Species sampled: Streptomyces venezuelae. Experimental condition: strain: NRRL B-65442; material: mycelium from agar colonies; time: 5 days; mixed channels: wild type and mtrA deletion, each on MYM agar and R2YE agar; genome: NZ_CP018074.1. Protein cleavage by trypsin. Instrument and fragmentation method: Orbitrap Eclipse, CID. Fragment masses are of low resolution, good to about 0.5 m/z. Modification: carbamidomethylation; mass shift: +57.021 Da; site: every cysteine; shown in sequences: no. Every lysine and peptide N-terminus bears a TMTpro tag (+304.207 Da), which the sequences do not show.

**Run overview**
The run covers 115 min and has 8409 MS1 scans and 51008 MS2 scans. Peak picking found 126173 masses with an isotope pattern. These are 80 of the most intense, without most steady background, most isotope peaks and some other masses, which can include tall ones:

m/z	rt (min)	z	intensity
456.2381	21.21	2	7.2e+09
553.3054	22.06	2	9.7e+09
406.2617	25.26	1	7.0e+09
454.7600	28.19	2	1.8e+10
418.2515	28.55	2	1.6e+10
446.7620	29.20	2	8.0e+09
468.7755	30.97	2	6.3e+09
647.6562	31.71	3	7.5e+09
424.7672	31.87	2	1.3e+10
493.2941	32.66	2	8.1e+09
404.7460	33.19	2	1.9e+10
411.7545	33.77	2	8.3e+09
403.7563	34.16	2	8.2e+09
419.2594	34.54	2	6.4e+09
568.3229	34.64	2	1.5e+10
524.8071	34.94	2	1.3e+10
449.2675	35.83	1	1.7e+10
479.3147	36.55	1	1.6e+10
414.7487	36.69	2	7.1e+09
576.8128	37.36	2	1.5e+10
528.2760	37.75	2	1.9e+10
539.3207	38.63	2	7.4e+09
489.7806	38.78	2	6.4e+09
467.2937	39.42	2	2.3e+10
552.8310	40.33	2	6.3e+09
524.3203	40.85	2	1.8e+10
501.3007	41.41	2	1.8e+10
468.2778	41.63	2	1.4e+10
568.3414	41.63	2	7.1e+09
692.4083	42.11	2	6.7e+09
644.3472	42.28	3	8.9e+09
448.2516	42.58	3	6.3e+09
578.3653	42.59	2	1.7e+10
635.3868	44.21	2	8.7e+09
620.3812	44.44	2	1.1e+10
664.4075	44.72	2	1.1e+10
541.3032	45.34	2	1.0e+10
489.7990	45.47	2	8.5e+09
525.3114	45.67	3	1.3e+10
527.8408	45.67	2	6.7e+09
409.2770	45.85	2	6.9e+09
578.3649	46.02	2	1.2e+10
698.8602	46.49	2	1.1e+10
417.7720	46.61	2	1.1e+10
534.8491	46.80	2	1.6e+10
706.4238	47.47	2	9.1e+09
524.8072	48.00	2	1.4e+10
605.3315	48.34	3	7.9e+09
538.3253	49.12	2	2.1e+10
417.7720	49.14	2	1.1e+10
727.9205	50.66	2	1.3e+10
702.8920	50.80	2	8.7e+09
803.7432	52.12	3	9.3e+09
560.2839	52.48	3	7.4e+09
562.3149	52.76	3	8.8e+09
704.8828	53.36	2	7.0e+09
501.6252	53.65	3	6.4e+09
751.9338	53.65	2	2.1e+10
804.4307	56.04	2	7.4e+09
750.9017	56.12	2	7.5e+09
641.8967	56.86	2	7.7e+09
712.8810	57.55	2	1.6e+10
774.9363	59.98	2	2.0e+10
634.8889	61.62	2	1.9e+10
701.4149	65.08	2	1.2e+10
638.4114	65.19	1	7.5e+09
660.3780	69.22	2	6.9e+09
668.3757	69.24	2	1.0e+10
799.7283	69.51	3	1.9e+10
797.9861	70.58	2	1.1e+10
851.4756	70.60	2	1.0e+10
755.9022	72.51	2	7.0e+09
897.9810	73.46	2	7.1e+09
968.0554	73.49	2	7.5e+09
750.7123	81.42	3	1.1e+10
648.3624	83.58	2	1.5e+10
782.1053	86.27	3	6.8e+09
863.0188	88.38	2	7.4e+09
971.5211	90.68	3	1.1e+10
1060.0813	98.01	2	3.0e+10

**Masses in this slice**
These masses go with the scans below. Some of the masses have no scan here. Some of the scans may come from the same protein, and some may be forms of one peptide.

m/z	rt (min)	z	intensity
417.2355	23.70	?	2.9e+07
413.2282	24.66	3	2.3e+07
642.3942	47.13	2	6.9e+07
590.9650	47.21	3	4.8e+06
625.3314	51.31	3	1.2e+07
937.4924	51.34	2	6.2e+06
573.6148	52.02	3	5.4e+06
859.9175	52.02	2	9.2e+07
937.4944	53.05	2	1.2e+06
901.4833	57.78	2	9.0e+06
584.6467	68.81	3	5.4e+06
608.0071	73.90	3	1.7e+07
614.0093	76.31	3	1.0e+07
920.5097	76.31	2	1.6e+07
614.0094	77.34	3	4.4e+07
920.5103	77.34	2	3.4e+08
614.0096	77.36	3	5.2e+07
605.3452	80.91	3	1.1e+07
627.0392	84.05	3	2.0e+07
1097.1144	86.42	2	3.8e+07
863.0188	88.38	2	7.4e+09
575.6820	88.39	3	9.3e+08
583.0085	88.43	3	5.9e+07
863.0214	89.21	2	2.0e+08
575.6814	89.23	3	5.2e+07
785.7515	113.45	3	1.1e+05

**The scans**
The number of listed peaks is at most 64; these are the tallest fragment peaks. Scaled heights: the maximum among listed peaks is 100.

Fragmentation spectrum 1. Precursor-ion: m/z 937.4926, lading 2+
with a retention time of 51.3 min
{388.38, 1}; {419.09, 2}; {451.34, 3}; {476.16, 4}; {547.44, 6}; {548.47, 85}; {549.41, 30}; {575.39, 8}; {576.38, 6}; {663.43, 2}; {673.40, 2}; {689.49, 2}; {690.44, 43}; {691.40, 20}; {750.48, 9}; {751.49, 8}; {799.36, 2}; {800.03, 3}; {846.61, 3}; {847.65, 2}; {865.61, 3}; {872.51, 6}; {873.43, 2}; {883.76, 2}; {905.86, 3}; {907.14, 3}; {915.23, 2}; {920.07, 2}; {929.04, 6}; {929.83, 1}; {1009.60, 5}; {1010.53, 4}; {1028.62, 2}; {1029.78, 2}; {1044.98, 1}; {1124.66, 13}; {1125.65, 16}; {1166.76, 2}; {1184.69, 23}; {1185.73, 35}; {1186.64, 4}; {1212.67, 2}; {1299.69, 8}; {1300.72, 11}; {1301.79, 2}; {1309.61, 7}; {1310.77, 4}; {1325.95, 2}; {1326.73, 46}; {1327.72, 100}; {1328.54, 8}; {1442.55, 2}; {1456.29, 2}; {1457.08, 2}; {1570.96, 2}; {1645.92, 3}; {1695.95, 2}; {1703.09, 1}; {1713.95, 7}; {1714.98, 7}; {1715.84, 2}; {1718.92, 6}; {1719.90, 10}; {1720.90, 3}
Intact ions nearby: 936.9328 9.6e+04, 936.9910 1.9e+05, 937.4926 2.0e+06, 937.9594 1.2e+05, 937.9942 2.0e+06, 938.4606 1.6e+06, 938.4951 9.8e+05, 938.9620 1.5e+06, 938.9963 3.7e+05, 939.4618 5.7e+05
Ion assignments:
m/z 451.34: y1
m/z 547.44: a3
m/z 548.47: y2
m/z 549.41: y2 isotope
m/z 575.39: b3
m/z 663.43: y3
m/z 673.40: b4-NH3
m/z 690.44: b4
m/z 691.40: b4 isotope
m/z 750.48: y4
m/z 846.61: b6
m/z 847.65: b6 isotope
m/z 865.61: y5
m/z 1009.60: b7
m/z 1124.66: b8
m/z 1166.76: y8-H2O
m/z 1184.69: y8
m/z 1299.69: y9
m/z 1309.61: b10-NH3
m/z 1310.77: b10-NH3 isotope
m/z 1326.73: b10
Best hit: NGVDGVYDSDPK
Estimated probability: 99%
Protein: Uridylate kinase (pyrH, A0A5P2DVC1)

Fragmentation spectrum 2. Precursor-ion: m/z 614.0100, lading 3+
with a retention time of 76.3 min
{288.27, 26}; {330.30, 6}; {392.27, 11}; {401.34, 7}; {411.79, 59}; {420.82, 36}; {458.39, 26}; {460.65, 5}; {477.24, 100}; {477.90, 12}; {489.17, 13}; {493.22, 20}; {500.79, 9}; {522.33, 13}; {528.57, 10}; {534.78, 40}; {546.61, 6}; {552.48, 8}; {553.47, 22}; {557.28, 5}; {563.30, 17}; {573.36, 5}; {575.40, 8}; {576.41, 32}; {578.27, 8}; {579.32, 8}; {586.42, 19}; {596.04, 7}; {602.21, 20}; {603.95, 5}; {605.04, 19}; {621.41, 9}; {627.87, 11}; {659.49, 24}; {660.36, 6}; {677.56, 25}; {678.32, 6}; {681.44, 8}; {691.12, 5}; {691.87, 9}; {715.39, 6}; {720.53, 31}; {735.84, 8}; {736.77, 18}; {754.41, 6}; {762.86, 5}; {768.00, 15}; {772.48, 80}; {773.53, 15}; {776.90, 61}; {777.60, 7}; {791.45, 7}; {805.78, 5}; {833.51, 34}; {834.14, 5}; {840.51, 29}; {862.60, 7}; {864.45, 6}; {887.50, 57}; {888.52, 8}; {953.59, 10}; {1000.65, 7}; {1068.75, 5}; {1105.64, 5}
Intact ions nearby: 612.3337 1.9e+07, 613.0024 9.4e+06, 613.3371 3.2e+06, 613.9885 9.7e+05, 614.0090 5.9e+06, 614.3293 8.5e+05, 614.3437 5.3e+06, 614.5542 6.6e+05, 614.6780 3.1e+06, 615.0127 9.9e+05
Ion assignments:
m/z 288.27: y2
m/z 392.27: b1
m/z 401.34: y3
m/z 420.82: b5++
m/z 458.39: y4
m/z 500.79: y9++
m/z 534.78: b7++
m/z 563.30: b8++
m/z 573.36: y10-H2O++
m/z 576.41: b3
m/z 586.42: y5
m/z 627.87: b9++
m/z 659.49: b4-H2O
m/z 660.36: b4-H2O isotope
m/z 677.56: b4
m/z 691.87: b10++
m/z 715.39: y6
m/z 720.53: b11++
m/z 768.00: b12-H2O++
m/z 772.48: y7
m/z 773.53: y7 isotope
m/z 776.90: b12++
m/z 833.51: b13++
m/z 840.51: b5
m/z 887.50: y8
m/z 888.52: y8 isotope
m/z 953.59: b6
m/z 1000.65: y9
m/z 1068.75: b7
Best hit: SAITYLDGEQGILR
Estimated probability: 99%
Protein: Citrate synthase (DEJ51_11445, A0A5P2DJ29)

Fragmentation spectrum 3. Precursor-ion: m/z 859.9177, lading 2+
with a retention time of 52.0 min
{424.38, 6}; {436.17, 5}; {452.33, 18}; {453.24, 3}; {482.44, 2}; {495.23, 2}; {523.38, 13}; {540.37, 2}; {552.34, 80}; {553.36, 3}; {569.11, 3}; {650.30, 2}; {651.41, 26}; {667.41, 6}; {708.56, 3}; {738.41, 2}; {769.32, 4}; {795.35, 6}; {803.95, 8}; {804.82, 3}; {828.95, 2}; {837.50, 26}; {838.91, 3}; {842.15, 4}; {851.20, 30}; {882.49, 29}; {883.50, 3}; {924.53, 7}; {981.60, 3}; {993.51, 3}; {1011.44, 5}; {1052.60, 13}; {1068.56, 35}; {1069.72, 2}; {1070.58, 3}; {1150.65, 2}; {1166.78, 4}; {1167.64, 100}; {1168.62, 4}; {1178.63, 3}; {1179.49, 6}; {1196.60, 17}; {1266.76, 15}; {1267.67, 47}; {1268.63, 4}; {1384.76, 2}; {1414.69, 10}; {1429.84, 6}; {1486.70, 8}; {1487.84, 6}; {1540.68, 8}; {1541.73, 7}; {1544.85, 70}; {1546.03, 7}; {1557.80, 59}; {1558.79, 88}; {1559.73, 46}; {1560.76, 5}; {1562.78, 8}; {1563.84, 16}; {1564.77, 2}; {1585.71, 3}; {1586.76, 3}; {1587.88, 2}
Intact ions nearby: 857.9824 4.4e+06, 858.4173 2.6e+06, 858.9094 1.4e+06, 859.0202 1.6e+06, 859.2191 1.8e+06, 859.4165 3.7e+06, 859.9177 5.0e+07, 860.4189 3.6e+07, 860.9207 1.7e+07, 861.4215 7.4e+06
Ion assignments:
m/z 424.38: a1
m/z 436.17: y3-NH3
m/z 452.33: b1
m/z 453.24: y3
m/z 523.38: b2
m/z 552.34: y4
m/z 553.36: y4 isotope
m/z 650.30: y5-NH3
m/z 651.41: b3
m/z 667.41: y5
m/z 708.56: b4
m/z 738.41: y6
m/z 795.35: y7
m/z 837.50: b5
m/z 851.20: precursor-H2O++
m/z 882.49: y8
m/z 883.50: y8 isotope
m/z 924.53: b6
m/z 981.60: b7
m/z 993.51: y9-H2O
m/z 1011.44: y9
m/z 1052.60: b8
m/z 1068.56: y10
m/z 1069.72: y10 isotope
m/z 1150.65: b9-NH3
m/z 1167.64: b9
m/z 1168.62: b9 isotope
m/z 1178.63: y11-H2O
m/z 1179.49: y11-NH3
m/z 1196.60: y11
m/z 1266.76: b10
m/z 1267.67: y12
m/z 1268.63: y12 isotope
m/z 1429.84: b11
m/z 1544.85: b12
m/z 1546.03: b12 isotope
Best hit: FAQGESGADVYDR
Estimated probability: 99%
Protein: Histidine phosphatase family protein (DEJ46_10195, A0A5P2ARD2)

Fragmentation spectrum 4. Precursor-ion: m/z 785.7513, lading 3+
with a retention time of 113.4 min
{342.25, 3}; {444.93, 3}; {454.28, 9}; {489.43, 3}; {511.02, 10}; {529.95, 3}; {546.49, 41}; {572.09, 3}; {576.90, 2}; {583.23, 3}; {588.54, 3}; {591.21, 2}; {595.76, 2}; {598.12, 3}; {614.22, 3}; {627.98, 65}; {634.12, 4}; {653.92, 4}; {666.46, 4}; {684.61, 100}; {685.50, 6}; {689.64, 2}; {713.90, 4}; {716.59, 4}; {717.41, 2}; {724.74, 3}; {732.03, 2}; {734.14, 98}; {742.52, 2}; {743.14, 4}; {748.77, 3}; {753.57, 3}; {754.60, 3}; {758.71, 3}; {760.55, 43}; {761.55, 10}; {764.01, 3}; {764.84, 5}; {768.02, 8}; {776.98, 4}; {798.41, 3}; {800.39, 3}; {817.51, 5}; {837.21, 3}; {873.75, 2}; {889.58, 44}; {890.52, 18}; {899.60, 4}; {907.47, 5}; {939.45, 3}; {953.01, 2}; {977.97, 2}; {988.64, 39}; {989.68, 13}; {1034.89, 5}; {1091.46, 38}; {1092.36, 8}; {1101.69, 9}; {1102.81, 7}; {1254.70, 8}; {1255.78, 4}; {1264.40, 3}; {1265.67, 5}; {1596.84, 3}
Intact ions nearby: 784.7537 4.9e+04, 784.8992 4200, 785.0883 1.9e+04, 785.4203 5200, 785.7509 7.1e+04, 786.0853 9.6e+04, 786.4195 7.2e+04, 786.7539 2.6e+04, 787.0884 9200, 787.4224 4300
Ion assignments:
m/z 454.28: b6++
m/z 511.02: b7++
m/z 546.49: b8++
m/z 627.98: b9++
m/z 684.61: b10++
m/z 734.14: b11++
m/z 742.52: y6-H2O
m/z 760.55: y6
m/z 761.55: y6 isotope
m/z 889.58: y7
m/z 890.52: y7 isotope
m/z 907.47: b6
m/z 988.64: y8
m/z 989.68: y8 isotope
m/z 1091.46: b17++
m/z 1101.69: y9
m/z 1102.81: y9 isotope
m/z 1254.70: b9
m/z 1255.78: b9 isotope
Best hit: EDSAEALAYLVEPFDLIR
Estimated probability: 90%
Protein: Uncharacterized protein (DEJ46_14420, A0A5P2APE4)

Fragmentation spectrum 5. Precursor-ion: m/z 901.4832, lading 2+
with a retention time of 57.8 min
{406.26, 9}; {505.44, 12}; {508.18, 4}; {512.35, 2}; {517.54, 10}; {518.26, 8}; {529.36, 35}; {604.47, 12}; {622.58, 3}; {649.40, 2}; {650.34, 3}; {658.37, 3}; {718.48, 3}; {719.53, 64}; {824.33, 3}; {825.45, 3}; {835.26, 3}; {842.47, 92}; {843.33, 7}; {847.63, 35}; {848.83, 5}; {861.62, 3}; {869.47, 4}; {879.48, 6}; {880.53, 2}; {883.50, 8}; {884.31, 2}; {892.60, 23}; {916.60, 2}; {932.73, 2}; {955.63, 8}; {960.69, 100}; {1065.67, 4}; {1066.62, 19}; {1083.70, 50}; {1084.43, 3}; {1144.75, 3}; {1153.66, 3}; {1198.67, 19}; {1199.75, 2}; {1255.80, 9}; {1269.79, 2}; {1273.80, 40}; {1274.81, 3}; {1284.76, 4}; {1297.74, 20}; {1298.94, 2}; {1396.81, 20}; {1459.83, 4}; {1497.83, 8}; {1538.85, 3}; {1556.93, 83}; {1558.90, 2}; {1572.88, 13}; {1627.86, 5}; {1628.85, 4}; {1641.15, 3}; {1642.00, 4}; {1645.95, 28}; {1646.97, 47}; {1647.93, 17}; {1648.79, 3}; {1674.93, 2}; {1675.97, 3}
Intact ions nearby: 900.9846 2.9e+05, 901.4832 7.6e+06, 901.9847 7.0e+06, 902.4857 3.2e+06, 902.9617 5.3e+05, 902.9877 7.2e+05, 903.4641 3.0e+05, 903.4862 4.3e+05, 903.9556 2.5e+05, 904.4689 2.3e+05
Ion assignments:
m/z 406.26: b1
m/z 505.44: b2
m/z 512.35: y5-NH3
m/z 529.36: y5
m/z 604.47: b3
m/z 649.40: y12++
m/z 658.37: y6
m/z 719.53: b4
m/z 825.45: y8-NH3
m/z 842.47: y8
m/z 843.33: y8 isotope
m/z 847.63: b5
m/z 848.83: b5 isotope
m/z 892.60: precursor-H2O++
m/z 932.73: a6
m/z 955.63: y9
m/z 960.69: b6
m/z 1065.67: y10-H2O
m/z 1066.62: y10-NH3
m/z 1083.70: y10
m/z 1144.75: b8
m/z 1198.67: y11
m/z 1199.75: y11 isotope
m/z 1255.80: b9-H2O
m/z 1273.80: b9
m/z 1274.81: b9 isotope
m/z 1297.74: y12
m/z 1298.94: y12 isotope
m/z 1396.81: y13
m/z 1538.85: b12-H2O
m/z 1556.93: b12
m/z 1627.86: b13
m/z 1628.85: b13 isotope
Best hit: TVVDQIPSEPADAR
Estimated probability: 99%
Protein: Methylmalonyl-CoA carboxyltransferase (DEJ46_11450, A0A5P2AMX4)

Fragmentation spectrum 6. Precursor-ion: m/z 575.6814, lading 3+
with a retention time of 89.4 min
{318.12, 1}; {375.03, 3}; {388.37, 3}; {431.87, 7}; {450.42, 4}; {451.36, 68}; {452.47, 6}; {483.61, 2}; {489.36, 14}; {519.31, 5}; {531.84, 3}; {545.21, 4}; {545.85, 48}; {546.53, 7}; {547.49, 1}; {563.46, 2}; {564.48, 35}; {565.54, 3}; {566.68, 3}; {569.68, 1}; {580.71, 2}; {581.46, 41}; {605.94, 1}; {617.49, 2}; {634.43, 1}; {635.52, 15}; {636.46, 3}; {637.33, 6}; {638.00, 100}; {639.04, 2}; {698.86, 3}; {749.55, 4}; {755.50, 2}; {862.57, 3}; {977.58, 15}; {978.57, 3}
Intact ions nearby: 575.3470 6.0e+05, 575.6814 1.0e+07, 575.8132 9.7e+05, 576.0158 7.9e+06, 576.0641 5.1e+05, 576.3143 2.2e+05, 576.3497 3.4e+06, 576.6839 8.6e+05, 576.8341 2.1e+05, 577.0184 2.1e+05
Ion assignments:
m/z 375.03: y4++
m/z 431.87: b5++
m/z 451.36: y1
m/z 452.47: y1 isotope
m/z 545.85: b7++ or y7++
m/z 564.48: y2
m/z 565.54: y2 isotope
m/z 581.46: b8++
m/z 635.52: y3
m/z 638.00: b9++
m/z 749.55: b4
m/z 862.57: b5
m/z 977.58: b6
m/z 978.57: b6 isotope
Best hit: SDELLDIALK
Estimated probability: 99%
Protein: Citrate synthase (DEJ51_11445, A0A5P2DJ29)

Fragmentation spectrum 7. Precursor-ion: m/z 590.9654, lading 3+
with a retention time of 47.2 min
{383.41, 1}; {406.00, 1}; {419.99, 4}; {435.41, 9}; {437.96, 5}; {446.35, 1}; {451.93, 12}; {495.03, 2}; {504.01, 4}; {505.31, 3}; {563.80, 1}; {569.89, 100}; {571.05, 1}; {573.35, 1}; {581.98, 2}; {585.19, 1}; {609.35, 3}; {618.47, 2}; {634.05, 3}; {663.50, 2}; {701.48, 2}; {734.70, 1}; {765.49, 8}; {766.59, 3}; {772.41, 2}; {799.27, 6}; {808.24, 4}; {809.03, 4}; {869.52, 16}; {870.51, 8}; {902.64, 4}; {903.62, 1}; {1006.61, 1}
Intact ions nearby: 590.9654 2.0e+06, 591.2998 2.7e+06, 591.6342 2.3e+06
Ion assignments:
m/z 435.41: y7++
m/z 451.93: b5++
m/z 504.01: y8++
m/z 505.31: b2
m/z 609.35: y5
m/z 618.47: b3
m/z 634.05: y10++
m/z 765.49: b4
m/z 766.59: b4 isotope
m/z 772.41: y6
m/z 869.52: y7
m/z 870.51: y7 isotope
m/z 902.64: b5
m/z 903.62: b5 isotope
Best hit: AELM[Oxidation]HPYYAAER
Estimated probability: 98%
Protein: Methylmalonyl-CoA carboxyltransferase (DEJ46_11450, A0A5P2AMX4)

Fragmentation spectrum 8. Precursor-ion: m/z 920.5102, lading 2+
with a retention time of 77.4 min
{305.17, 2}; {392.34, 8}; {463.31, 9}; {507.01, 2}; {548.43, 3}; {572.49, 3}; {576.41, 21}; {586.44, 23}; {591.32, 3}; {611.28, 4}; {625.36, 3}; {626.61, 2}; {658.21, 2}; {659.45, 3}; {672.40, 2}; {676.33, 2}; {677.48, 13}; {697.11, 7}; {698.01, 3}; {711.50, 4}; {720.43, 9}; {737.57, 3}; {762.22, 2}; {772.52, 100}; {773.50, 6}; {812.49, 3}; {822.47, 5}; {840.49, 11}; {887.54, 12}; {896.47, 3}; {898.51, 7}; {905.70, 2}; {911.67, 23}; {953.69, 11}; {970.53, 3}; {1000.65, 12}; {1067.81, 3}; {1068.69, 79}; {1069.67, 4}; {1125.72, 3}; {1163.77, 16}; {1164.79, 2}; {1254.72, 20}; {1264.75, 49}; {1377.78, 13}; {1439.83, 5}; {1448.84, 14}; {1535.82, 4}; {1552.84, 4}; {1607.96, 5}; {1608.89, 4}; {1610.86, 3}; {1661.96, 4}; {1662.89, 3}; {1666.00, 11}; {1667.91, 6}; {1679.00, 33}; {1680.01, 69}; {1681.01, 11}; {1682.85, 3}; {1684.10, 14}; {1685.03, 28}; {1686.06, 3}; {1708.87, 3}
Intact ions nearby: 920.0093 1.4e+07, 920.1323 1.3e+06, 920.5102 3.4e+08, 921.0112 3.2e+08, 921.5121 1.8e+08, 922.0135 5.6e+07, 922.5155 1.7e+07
Same neutral mass as scan 2, at another charge. The peaks in common include scan 2's b4, b5, b6, b7, y5, y7, y8 and y9.
Ion assignments:
m/z 392.34: b1
m/z 463.31: b2
m/z 548.43: a3
m/z 576.41: b3
m/z 586.44: y5
m/z 659.45: b4-H2O
m/z 677.48: b4
m/z 772.52: y7
m/z 773.50: y7 isotope
m/z 812.49: a5
m/z 822.47: b5-H2O
m/z 840.49: b5
m/z 887.54: y8
m/z 911.67: precursor-H2O++
m/z 953.69: b6
m/z 1000.65: y9
m/z 1068.69: b7
m/z 1069.67: b7 isotope
m/z 1125.72: b8
m/z 1163.77: y10
m/z 1164.79: y10 isotope
m/z 1254.72: b9
m/z 1264.75: y11
m/z 1377.78: y12
m/z 1439.83: b11
m/z 1448.84: y13
m/z 1535.82: b12-NH3
m/z 1552.84: b12
m/z 1666.00: b13
Best hit: SAITYLDGEQGILR
Estimated probability: 99%
Protein: Citrate synthase (DEJ51_11445, A0A5P2DJ29)

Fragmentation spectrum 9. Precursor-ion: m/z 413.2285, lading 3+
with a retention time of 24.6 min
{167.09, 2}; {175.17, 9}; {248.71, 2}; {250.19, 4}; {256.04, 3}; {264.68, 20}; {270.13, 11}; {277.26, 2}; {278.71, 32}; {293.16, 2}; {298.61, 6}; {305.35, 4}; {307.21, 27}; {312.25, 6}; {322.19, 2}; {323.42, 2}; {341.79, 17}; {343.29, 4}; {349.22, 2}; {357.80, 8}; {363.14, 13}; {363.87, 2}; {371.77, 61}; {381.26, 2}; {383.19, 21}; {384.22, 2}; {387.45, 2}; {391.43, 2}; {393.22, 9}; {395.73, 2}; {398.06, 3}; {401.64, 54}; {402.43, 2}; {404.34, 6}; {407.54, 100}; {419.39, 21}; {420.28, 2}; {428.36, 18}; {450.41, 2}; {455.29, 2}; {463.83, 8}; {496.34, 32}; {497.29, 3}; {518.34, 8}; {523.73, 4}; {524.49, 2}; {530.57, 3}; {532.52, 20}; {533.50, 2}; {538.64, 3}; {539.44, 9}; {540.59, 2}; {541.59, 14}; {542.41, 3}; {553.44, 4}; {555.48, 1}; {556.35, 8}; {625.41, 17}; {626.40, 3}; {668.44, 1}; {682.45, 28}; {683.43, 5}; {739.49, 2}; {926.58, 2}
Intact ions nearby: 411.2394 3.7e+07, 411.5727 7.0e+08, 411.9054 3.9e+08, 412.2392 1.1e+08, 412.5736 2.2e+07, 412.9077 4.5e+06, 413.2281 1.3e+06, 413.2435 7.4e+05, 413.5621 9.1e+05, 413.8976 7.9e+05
Ion assignments:
m/z 175.17: y1
m/z 278.71: b2++
m/z 307.21: b3++
m/z 312.25: y2
m/z 341.79: y6++
m/z 371.77: b4++
m/z 383.19: y3
m/z 384.22: y3 isotope
m/z 407.54: precursor-H2O+++
m/z 419.39: b1 or b5-H2O++
m/z 428.36: b5++
m/z 463.83: b6++
m/z 496.34: y4
m/z 497.29: y4 isotope
m/z 532.52: b7++
m/z 556.35: b2
m/z 625.41: y5
m/z 626.40: y5 isotope
m/z 682.45: y6
m/z 683.43: y6 isotope
m/z 926.58: b6
Best hit: NHGELAHR
Estimated probability: 99%
Protein: Pseudouridine synthase (DEJ46_31040, A0A5P2AXY9)

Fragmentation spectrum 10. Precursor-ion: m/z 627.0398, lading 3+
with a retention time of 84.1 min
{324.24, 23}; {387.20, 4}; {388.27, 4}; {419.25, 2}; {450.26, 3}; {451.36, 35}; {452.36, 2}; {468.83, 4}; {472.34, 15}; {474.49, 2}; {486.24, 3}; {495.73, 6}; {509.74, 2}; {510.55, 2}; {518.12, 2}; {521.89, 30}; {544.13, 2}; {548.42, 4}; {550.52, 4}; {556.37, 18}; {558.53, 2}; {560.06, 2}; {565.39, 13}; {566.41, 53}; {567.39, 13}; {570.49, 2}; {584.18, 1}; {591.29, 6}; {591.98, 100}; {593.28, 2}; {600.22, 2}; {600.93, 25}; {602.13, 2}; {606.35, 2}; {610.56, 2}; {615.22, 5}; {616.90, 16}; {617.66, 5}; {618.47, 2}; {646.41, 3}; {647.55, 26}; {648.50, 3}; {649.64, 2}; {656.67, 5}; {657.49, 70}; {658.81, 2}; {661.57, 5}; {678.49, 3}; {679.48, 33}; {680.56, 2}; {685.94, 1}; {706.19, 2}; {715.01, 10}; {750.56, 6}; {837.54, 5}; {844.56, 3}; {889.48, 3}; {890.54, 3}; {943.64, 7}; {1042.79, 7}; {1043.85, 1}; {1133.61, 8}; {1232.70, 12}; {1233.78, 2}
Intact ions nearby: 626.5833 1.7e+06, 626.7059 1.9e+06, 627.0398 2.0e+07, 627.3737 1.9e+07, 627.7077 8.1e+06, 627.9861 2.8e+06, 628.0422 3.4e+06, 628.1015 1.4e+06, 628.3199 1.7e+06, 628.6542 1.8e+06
Ion assignments:
m/z 451.36: y1
m/z 452.36: y1 isotope
m/z 468.83: y6++
m/z 472.34: b6++
m/z 521.89: b7++
m/z 548.42: y2-H2O
m/z 556.37: b8-H2O++
m/z 565.39: b8++
m/z 566.41: y2
m/z 567.39: y2 isotope
m/z 591.98: b9-H2O++
m/z 600.93: b9++
m/z 657.49: b10++
m/z 661.57: y3-H2O
m/z 679.48: y3
m/z 680.56: y3 isotope
m/z 715.01: b11++
m/z 750.56: y4
m/z 837.54: y5
m/z 844.56: b5
m/z 943.64: b6
m/z 1042.79: b7
m/z 1043.85: b7 isotope
Best hit: DLDPVVVSALDK
Estimated probability: 99%
Protein: Citrate synthase (DEJ51_11445, A0A5P2DJ29)

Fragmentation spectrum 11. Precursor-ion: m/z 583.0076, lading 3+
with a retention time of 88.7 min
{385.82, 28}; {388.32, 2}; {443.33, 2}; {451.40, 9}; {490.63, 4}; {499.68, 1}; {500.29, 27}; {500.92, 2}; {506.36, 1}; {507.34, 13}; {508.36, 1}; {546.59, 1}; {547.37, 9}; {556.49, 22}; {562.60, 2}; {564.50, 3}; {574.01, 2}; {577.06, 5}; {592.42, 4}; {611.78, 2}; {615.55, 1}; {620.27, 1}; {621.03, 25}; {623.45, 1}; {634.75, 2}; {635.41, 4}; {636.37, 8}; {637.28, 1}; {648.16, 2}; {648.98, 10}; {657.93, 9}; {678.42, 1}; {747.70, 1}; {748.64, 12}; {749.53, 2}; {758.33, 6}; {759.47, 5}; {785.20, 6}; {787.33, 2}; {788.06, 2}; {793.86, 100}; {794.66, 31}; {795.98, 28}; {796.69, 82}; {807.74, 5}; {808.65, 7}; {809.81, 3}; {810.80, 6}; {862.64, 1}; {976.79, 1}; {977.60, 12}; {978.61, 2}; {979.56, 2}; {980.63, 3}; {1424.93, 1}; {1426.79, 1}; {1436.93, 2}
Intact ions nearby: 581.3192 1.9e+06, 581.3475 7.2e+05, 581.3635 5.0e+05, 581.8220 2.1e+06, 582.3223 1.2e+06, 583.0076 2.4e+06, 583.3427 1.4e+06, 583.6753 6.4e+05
Relative to scan 6, the neutral mass is about 21.98 Da heavier. The peaks in common include that scan's y1, y2 and y3. Moved by the same mass, divided by the ion's charge: that scan's b8++ to 592.42, b9++ to 648.98.
Ion assignments:
m/z 443.33: y5++
m/z 451.40: y1
m/z 500.29: b6++ or y6++
m/z 507.34: b2
m/z 508.36: b2 isotope
m/z 547.37: y7-H2O++ or y2-NH3
m/z 556.49: y7++
m/z 564.50: y2
m/z 577.06: precursor-H2O+++
m/z 592.42: b8++
m/z 621.03: y8++
m/z 635.41: y3
m/z 636.37: b3
m/z 637.28: b3 isotope
m/z 648.98: b9++
m/z 748.64: y4
m/z 980.63: y6-H2O
Best hit: SDELLDIALK and a sodium ion in place of a proton (+21.982 Da), position not fixed by the fragments
Estimated probability: 90%
Protein: Citrate synthase (DEJ51_11445, A0A5P2DJ29)

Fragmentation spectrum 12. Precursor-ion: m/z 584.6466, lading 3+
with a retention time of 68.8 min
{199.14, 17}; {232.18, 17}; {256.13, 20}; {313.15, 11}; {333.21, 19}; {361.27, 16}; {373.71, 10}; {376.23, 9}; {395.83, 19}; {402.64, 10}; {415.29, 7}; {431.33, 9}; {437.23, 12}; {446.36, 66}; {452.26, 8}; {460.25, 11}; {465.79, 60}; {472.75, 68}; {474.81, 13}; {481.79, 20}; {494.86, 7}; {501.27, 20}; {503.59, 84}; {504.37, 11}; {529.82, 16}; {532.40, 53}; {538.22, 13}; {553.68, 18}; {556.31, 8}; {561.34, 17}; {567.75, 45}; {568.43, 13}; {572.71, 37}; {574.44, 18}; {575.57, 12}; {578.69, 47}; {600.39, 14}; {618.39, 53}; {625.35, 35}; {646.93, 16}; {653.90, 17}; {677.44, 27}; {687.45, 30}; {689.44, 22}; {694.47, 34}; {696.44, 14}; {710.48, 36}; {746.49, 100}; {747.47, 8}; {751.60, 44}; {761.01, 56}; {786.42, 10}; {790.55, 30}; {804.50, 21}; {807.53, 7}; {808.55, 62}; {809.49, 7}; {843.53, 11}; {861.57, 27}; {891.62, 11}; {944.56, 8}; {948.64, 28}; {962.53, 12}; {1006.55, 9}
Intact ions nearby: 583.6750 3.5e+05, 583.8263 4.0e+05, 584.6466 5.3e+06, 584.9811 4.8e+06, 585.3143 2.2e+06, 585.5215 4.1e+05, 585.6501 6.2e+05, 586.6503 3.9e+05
Ion assignments:
m/z 232.18: y2
m/z 361.27: y3
m/z 402.64: y7++
m/z 431.33: y8++
m/z 460.25: y4
m/z 465.79: b7-H2O++
m/z 474.81: b7++
m/z 481.79: y9++
m/z 538.22: y10++
m/z 561.34: y5
m/z 567.75: b8++
m/z 578.69: precursor-H2O+++
m/z 600.39: y6-H2O
m/z 618.39: y6
m/z 646.93: b10++
m/z 677.44: b4
m/z 687.45: b11-H2O++
m/z 696.44: b11++
m/z 761.01: b12++
m/z 790.55: b5
m/z 804.50: y7
m/z 843.53: y8-H2O
m/z 861.57: y8
m/z 891.62: b6
m/z 944.56: y9-H2O
m/z 948.64: b7
m/z 962.53: y9
Best hit: TDGVITGWGTVEGR
Estimated probability: 99%
Protein: Methylmalonyl-CoA carboxyltransferase (DEJ46_11450, A0A5P2AMX4)

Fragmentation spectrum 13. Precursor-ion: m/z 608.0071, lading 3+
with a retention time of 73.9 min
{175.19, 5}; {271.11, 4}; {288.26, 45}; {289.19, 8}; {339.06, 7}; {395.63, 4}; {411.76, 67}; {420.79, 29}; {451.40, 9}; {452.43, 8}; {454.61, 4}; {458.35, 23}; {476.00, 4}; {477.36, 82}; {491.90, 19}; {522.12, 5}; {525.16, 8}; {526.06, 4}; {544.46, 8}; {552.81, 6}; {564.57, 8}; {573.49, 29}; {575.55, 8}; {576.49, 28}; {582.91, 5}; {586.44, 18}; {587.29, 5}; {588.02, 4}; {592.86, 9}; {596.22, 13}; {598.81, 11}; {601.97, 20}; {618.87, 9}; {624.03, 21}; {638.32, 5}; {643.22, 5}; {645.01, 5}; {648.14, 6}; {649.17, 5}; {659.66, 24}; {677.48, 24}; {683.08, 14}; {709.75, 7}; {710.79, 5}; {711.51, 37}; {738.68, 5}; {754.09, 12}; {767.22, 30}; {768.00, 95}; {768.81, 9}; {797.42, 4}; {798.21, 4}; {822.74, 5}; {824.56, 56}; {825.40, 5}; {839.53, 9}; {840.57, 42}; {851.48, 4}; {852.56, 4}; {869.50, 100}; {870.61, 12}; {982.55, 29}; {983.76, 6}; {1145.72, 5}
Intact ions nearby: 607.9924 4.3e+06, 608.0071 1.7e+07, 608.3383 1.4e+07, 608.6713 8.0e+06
Compared with scan 8, this peptide measures about 18.01 Da lighter. Recurring here: scan 8's b3, b4, b5 and y5. Shifted by that mass: that scan's y8 to 869.50, y9 to 982.55, y10 to 1145.72.
Ion assignments:
m/z 175.19: y1
m/z 288.26: y2
m/z 420.79: b5++
m/z 458.35: y4
m/z 477.36: b6++
m/z 491.90: y9++
m/z 573.49: y10++
m/z 576.49: b3
m/z 586.44: y5
m/z 587.29: y5 isotope
m/z 601.97: precursor-H2O+++
m/z 618.87: b9++
m/z 624.03: y11++
m/z 677.48: b4
m/z 683.08: b10++
m/z 711.51: b11++
m/z 768.00: b12++
m/z 824.56: b13++
m/z 840.57: b5
m/z 851.48: y8-H2O
m/z 869.50: y8
m/z 870.61: y8 isotope
m/z 982.55: y9
m/z 1145.72: y10
Best hit: SAITYLDGE[Dehydrated]QGILR
Estimated probability: 50%
Lower-ranked matches: SAITYLD[Dehydrated]GEQGILR, 35%
Protein: Citrate synthase (DEJ51_11445, A0A5P2DJ29)

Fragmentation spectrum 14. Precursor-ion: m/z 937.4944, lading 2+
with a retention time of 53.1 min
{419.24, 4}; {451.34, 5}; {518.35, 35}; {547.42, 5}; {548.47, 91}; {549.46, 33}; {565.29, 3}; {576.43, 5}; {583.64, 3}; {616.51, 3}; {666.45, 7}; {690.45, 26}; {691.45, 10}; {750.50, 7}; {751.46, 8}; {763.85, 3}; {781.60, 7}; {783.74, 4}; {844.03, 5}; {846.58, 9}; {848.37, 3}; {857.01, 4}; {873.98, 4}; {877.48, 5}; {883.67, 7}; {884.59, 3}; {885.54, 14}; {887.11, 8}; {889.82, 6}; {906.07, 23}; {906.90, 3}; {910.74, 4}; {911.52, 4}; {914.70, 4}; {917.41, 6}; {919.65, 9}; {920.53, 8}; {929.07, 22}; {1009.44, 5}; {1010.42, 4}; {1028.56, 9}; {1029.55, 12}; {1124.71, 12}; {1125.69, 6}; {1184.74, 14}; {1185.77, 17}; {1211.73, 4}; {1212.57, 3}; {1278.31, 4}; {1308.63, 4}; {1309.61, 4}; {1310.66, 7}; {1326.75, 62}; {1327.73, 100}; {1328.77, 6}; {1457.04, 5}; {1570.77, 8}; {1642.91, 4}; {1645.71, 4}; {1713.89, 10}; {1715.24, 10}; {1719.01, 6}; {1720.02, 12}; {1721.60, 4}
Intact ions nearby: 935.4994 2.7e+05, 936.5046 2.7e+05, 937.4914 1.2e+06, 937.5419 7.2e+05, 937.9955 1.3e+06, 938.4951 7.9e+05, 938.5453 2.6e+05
Same precursor as scan 1, but 2 min later. The peaks in common include scan 1's b4, b6, b8, b10, y1, y2, y4 and y8.
Ion assignments:
m/z 419.24: b1
m/z 451.34: y1
m/z 547.42: a3
m/z 548.47: y2
m/z 549.46: y2 isotope
m/z 690.45: b4
m/z 691.45: b4 isotope
m/z 750.50: y4
m/z 846.58: b6
m/z 1028.56: y6
m/z 1124.71: b8
m/z 1125.69: b8 isotope
m/z 1184.74: y8
m/z 1211.73: b9
m/z 1212.57: b9 isotope
m/z 1308.63: b10-H2O
m/z 1309.61: b10-NH3
m/z 1326.75: b10
Best hit: NGVDGVYDSDPK
Estimated probability: 99%
Protein: Uridylate kinase (pyrH, A0A5P2DVC1)

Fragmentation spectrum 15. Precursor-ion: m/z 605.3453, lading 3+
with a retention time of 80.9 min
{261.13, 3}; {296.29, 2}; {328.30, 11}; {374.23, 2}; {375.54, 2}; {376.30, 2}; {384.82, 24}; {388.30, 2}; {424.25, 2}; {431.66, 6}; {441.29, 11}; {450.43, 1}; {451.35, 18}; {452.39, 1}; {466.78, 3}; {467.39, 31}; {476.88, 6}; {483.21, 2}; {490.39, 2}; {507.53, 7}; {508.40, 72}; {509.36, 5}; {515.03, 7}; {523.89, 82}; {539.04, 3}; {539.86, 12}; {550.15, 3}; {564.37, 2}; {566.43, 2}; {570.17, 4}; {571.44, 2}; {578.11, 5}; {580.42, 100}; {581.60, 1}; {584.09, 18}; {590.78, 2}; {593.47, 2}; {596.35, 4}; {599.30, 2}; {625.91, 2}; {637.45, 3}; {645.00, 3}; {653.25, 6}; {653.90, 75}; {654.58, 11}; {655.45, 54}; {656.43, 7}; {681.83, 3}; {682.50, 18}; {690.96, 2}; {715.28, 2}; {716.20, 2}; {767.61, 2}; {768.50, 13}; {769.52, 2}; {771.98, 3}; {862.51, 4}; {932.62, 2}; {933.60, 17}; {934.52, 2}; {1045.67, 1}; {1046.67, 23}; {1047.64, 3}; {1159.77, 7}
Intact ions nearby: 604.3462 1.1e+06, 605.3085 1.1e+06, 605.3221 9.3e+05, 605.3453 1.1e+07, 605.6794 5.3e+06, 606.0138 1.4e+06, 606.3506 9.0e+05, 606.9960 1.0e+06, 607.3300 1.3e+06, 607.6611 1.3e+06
Ion assignments:
m/z 328.30: y3++
m/z 384.82: y4++
m/z 441.29: y5++
m/z 451.35: y1
m/z 452.39: y1 isotope
m/z 467.39: b6++
m/z 476.88: y6++
m/z 490.39: y2-H2O
m/z 508.40: y2
m/z 509.36: y2 isotope
m/z 523.89: b7++
m/z 571.44: b8-H2O++
m/z 580.42: b8++
m/z 637.45: y3-H2O
m/z 645.00: b9-H2O++
m/z 653.90: b9++
m/z 655.45: y3
m/z 656.43: y3 isotope
m/z 690.96: y10++
m/z 768.50: y4
m/z 769.52: y4 isotope
m/z 862.51: b5
m/z 933.60: b6
m/z 934.52: b6 isotope
m/z 1046.67: b7
m/z 1047.64: b7 isotope
m/z 1159.77: b8
Best hit: EIDAEALLM[Oxidation]GK
Estimated probability: 99%
Protein: Uridylate kinase (pyrH, A0A5P2DVC1)

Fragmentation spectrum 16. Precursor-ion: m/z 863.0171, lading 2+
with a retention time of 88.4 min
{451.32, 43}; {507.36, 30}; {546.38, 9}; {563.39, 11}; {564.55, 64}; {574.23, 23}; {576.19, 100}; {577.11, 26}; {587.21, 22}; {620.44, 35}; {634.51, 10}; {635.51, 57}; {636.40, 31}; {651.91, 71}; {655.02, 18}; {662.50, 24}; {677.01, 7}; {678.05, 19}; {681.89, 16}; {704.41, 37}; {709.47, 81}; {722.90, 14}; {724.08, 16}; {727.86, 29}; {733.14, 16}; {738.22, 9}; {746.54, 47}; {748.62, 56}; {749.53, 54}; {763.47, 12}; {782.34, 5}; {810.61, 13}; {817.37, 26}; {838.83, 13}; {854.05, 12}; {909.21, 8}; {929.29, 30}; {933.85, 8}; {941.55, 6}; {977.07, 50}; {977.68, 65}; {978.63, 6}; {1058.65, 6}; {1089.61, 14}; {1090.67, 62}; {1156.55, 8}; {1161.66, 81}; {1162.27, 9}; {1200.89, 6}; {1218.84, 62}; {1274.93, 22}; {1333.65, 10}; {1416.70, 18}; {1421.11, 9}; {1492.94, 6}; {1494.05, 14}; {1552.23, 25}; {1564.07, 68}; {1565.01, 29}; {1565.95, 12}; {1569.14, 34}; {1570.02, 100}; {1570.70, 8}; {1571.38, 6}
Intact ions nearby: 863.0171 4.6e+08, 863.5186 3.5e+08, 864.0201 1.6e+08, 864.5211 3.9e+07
Same neutral mass as scan 6, at another charge. The peaks in common include that scan's b6, y1, y2 and y3.
Ion assignments:
m/z 451.32: y1
m/z 507.36: b2
m/z 546.38: y2-H2O
m/z 564.55: y2
m/z 635.51: y3
m/z 748.62: y4
m/z 854.05: precursor-H2O++
m/z 977.68: b6
m/z 978.63: b6 isotope
m/z 1090.67: b7
m/z 1161.66: b8
m/z 1200.89: y8-H2O
m/z 1218.84: y8
m/z 1274.93: b9
Best hit: SDELLDIALK
Estimated probability: 99%
Protein: Citrate synthase (DEJ51_11445, A0A5P2DJ29)

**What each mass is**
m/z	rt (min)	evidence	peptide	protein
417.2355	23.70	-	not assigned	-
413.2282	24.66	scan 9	NHGELAHR	Pseudouridine synthase (A0A5P2AXY9)
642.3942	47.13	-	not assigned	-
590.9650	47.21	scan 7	AELM[Oxidation]HPYYAAER	Methylmalonyl-CoA carboxyltransferase (A0A5P2AMX4)
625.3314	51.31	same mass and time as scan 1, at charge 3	NGVDGVYDSDPK	pyrH
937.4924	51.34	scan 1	NGVDGVYDSDPK	pyrH
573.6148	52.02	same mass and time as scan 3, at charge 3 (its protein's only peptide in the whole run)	FAQGESGADVYDR	Histidine phosphatase family protein (A0A5P2ARD2) (rests on one peptide)
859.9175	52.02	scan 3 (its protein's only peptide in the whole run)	FAQGESGADVYDR	Histidine phosphatase family protein (A0A5P2ARD2) (rests on one peptide)
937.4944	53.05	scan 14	NGVDGVYDSDPK	pyrH
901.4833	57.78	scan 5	TVVDQIPSEPADAR	Methylmalonyl-CoA carboxyltransferase (A0A5P2AMX4)
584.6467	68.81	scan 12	TDGVITGWGTVEGR	Methylmalonyl-CoA carboxyltransferase (A0A5P2AMX4)
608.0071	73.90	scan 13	SAITYLDGE[Dehydrated]QGILR (site uncertain)	Citrate synthase (A0A5P2DJ29)
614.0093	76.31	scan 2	SAITYLDGEQGILR	Citrate synthase (A0A5P2DJ29)
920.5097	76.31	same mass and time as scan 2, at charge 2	SAITYLDGEQGILR	Citrate synthase (A0A5P2DJ29)
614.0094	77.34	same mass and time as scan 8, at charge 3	SAITYLDGEQGILR	Citrate synthase (A0A5P2DJ29)
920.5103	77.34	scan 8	SAITYLDGEQGILR	Citrate synthase (A0A5P2DJ29)
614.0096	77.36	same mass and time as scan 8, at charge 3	SAITYLDGEQGILR	Citrate synthase (A0A5P2DJ29)
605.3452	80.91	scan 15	EIDAEALLM[Oxidation]GK	pyrH
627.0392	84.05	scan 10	DLDPVVVSALDK	Citrate synthase (A0A5P2DJ29)
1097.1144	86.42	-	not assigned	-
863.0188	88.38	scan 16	SDELLDIALK	Citrate synthase (A0A5P2DJ29)
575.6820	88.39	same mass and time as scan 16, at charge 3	SDELLDIALK	Citrate synthase (A0A5P2DJ29)
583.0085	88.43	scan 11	SDELLDIALK plus a sodium ion in place of a proton (+21.982 Da), site not determined	Citrate synthase (A0A5P2DJ29)
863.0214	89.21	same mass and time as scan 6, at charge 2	SDELLDIALK	Citrate synthase (A0A5P2DJ29)
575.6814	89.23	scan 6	SDELLDIALK	Citrate synthase (A0A5P2DJ29)
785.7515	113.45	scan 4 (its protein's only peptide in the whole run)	EDSAEALAYLVEPFDLIR	Uncharacterized protein (A0A5P2APE4) (rests on one peptide)

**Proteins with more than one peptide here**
- Scans 1, 14 and 15: 2 peptides of Uridylate kinase (pyrH, A0A5P2DVC1). These scans cover residues 167-189 of its 259 residues.
- Scans 2, 6, 8, 10, 11, 13 and 16: 3 peptides of Citrate synthase (DEJ51_11445, A0A5P2DJ29). These scans cover residues 55-68, 211-222 and 334-343 of its 429 residues.
- Scans 5, 7 and 12: 3 peptides of Methylmalonyl-CoA carboxyltransferase (DEJ46_11450, A0A5P2AMX4). These scans cover residues 2-15, 84-97 and 476-487 of its 527 residues.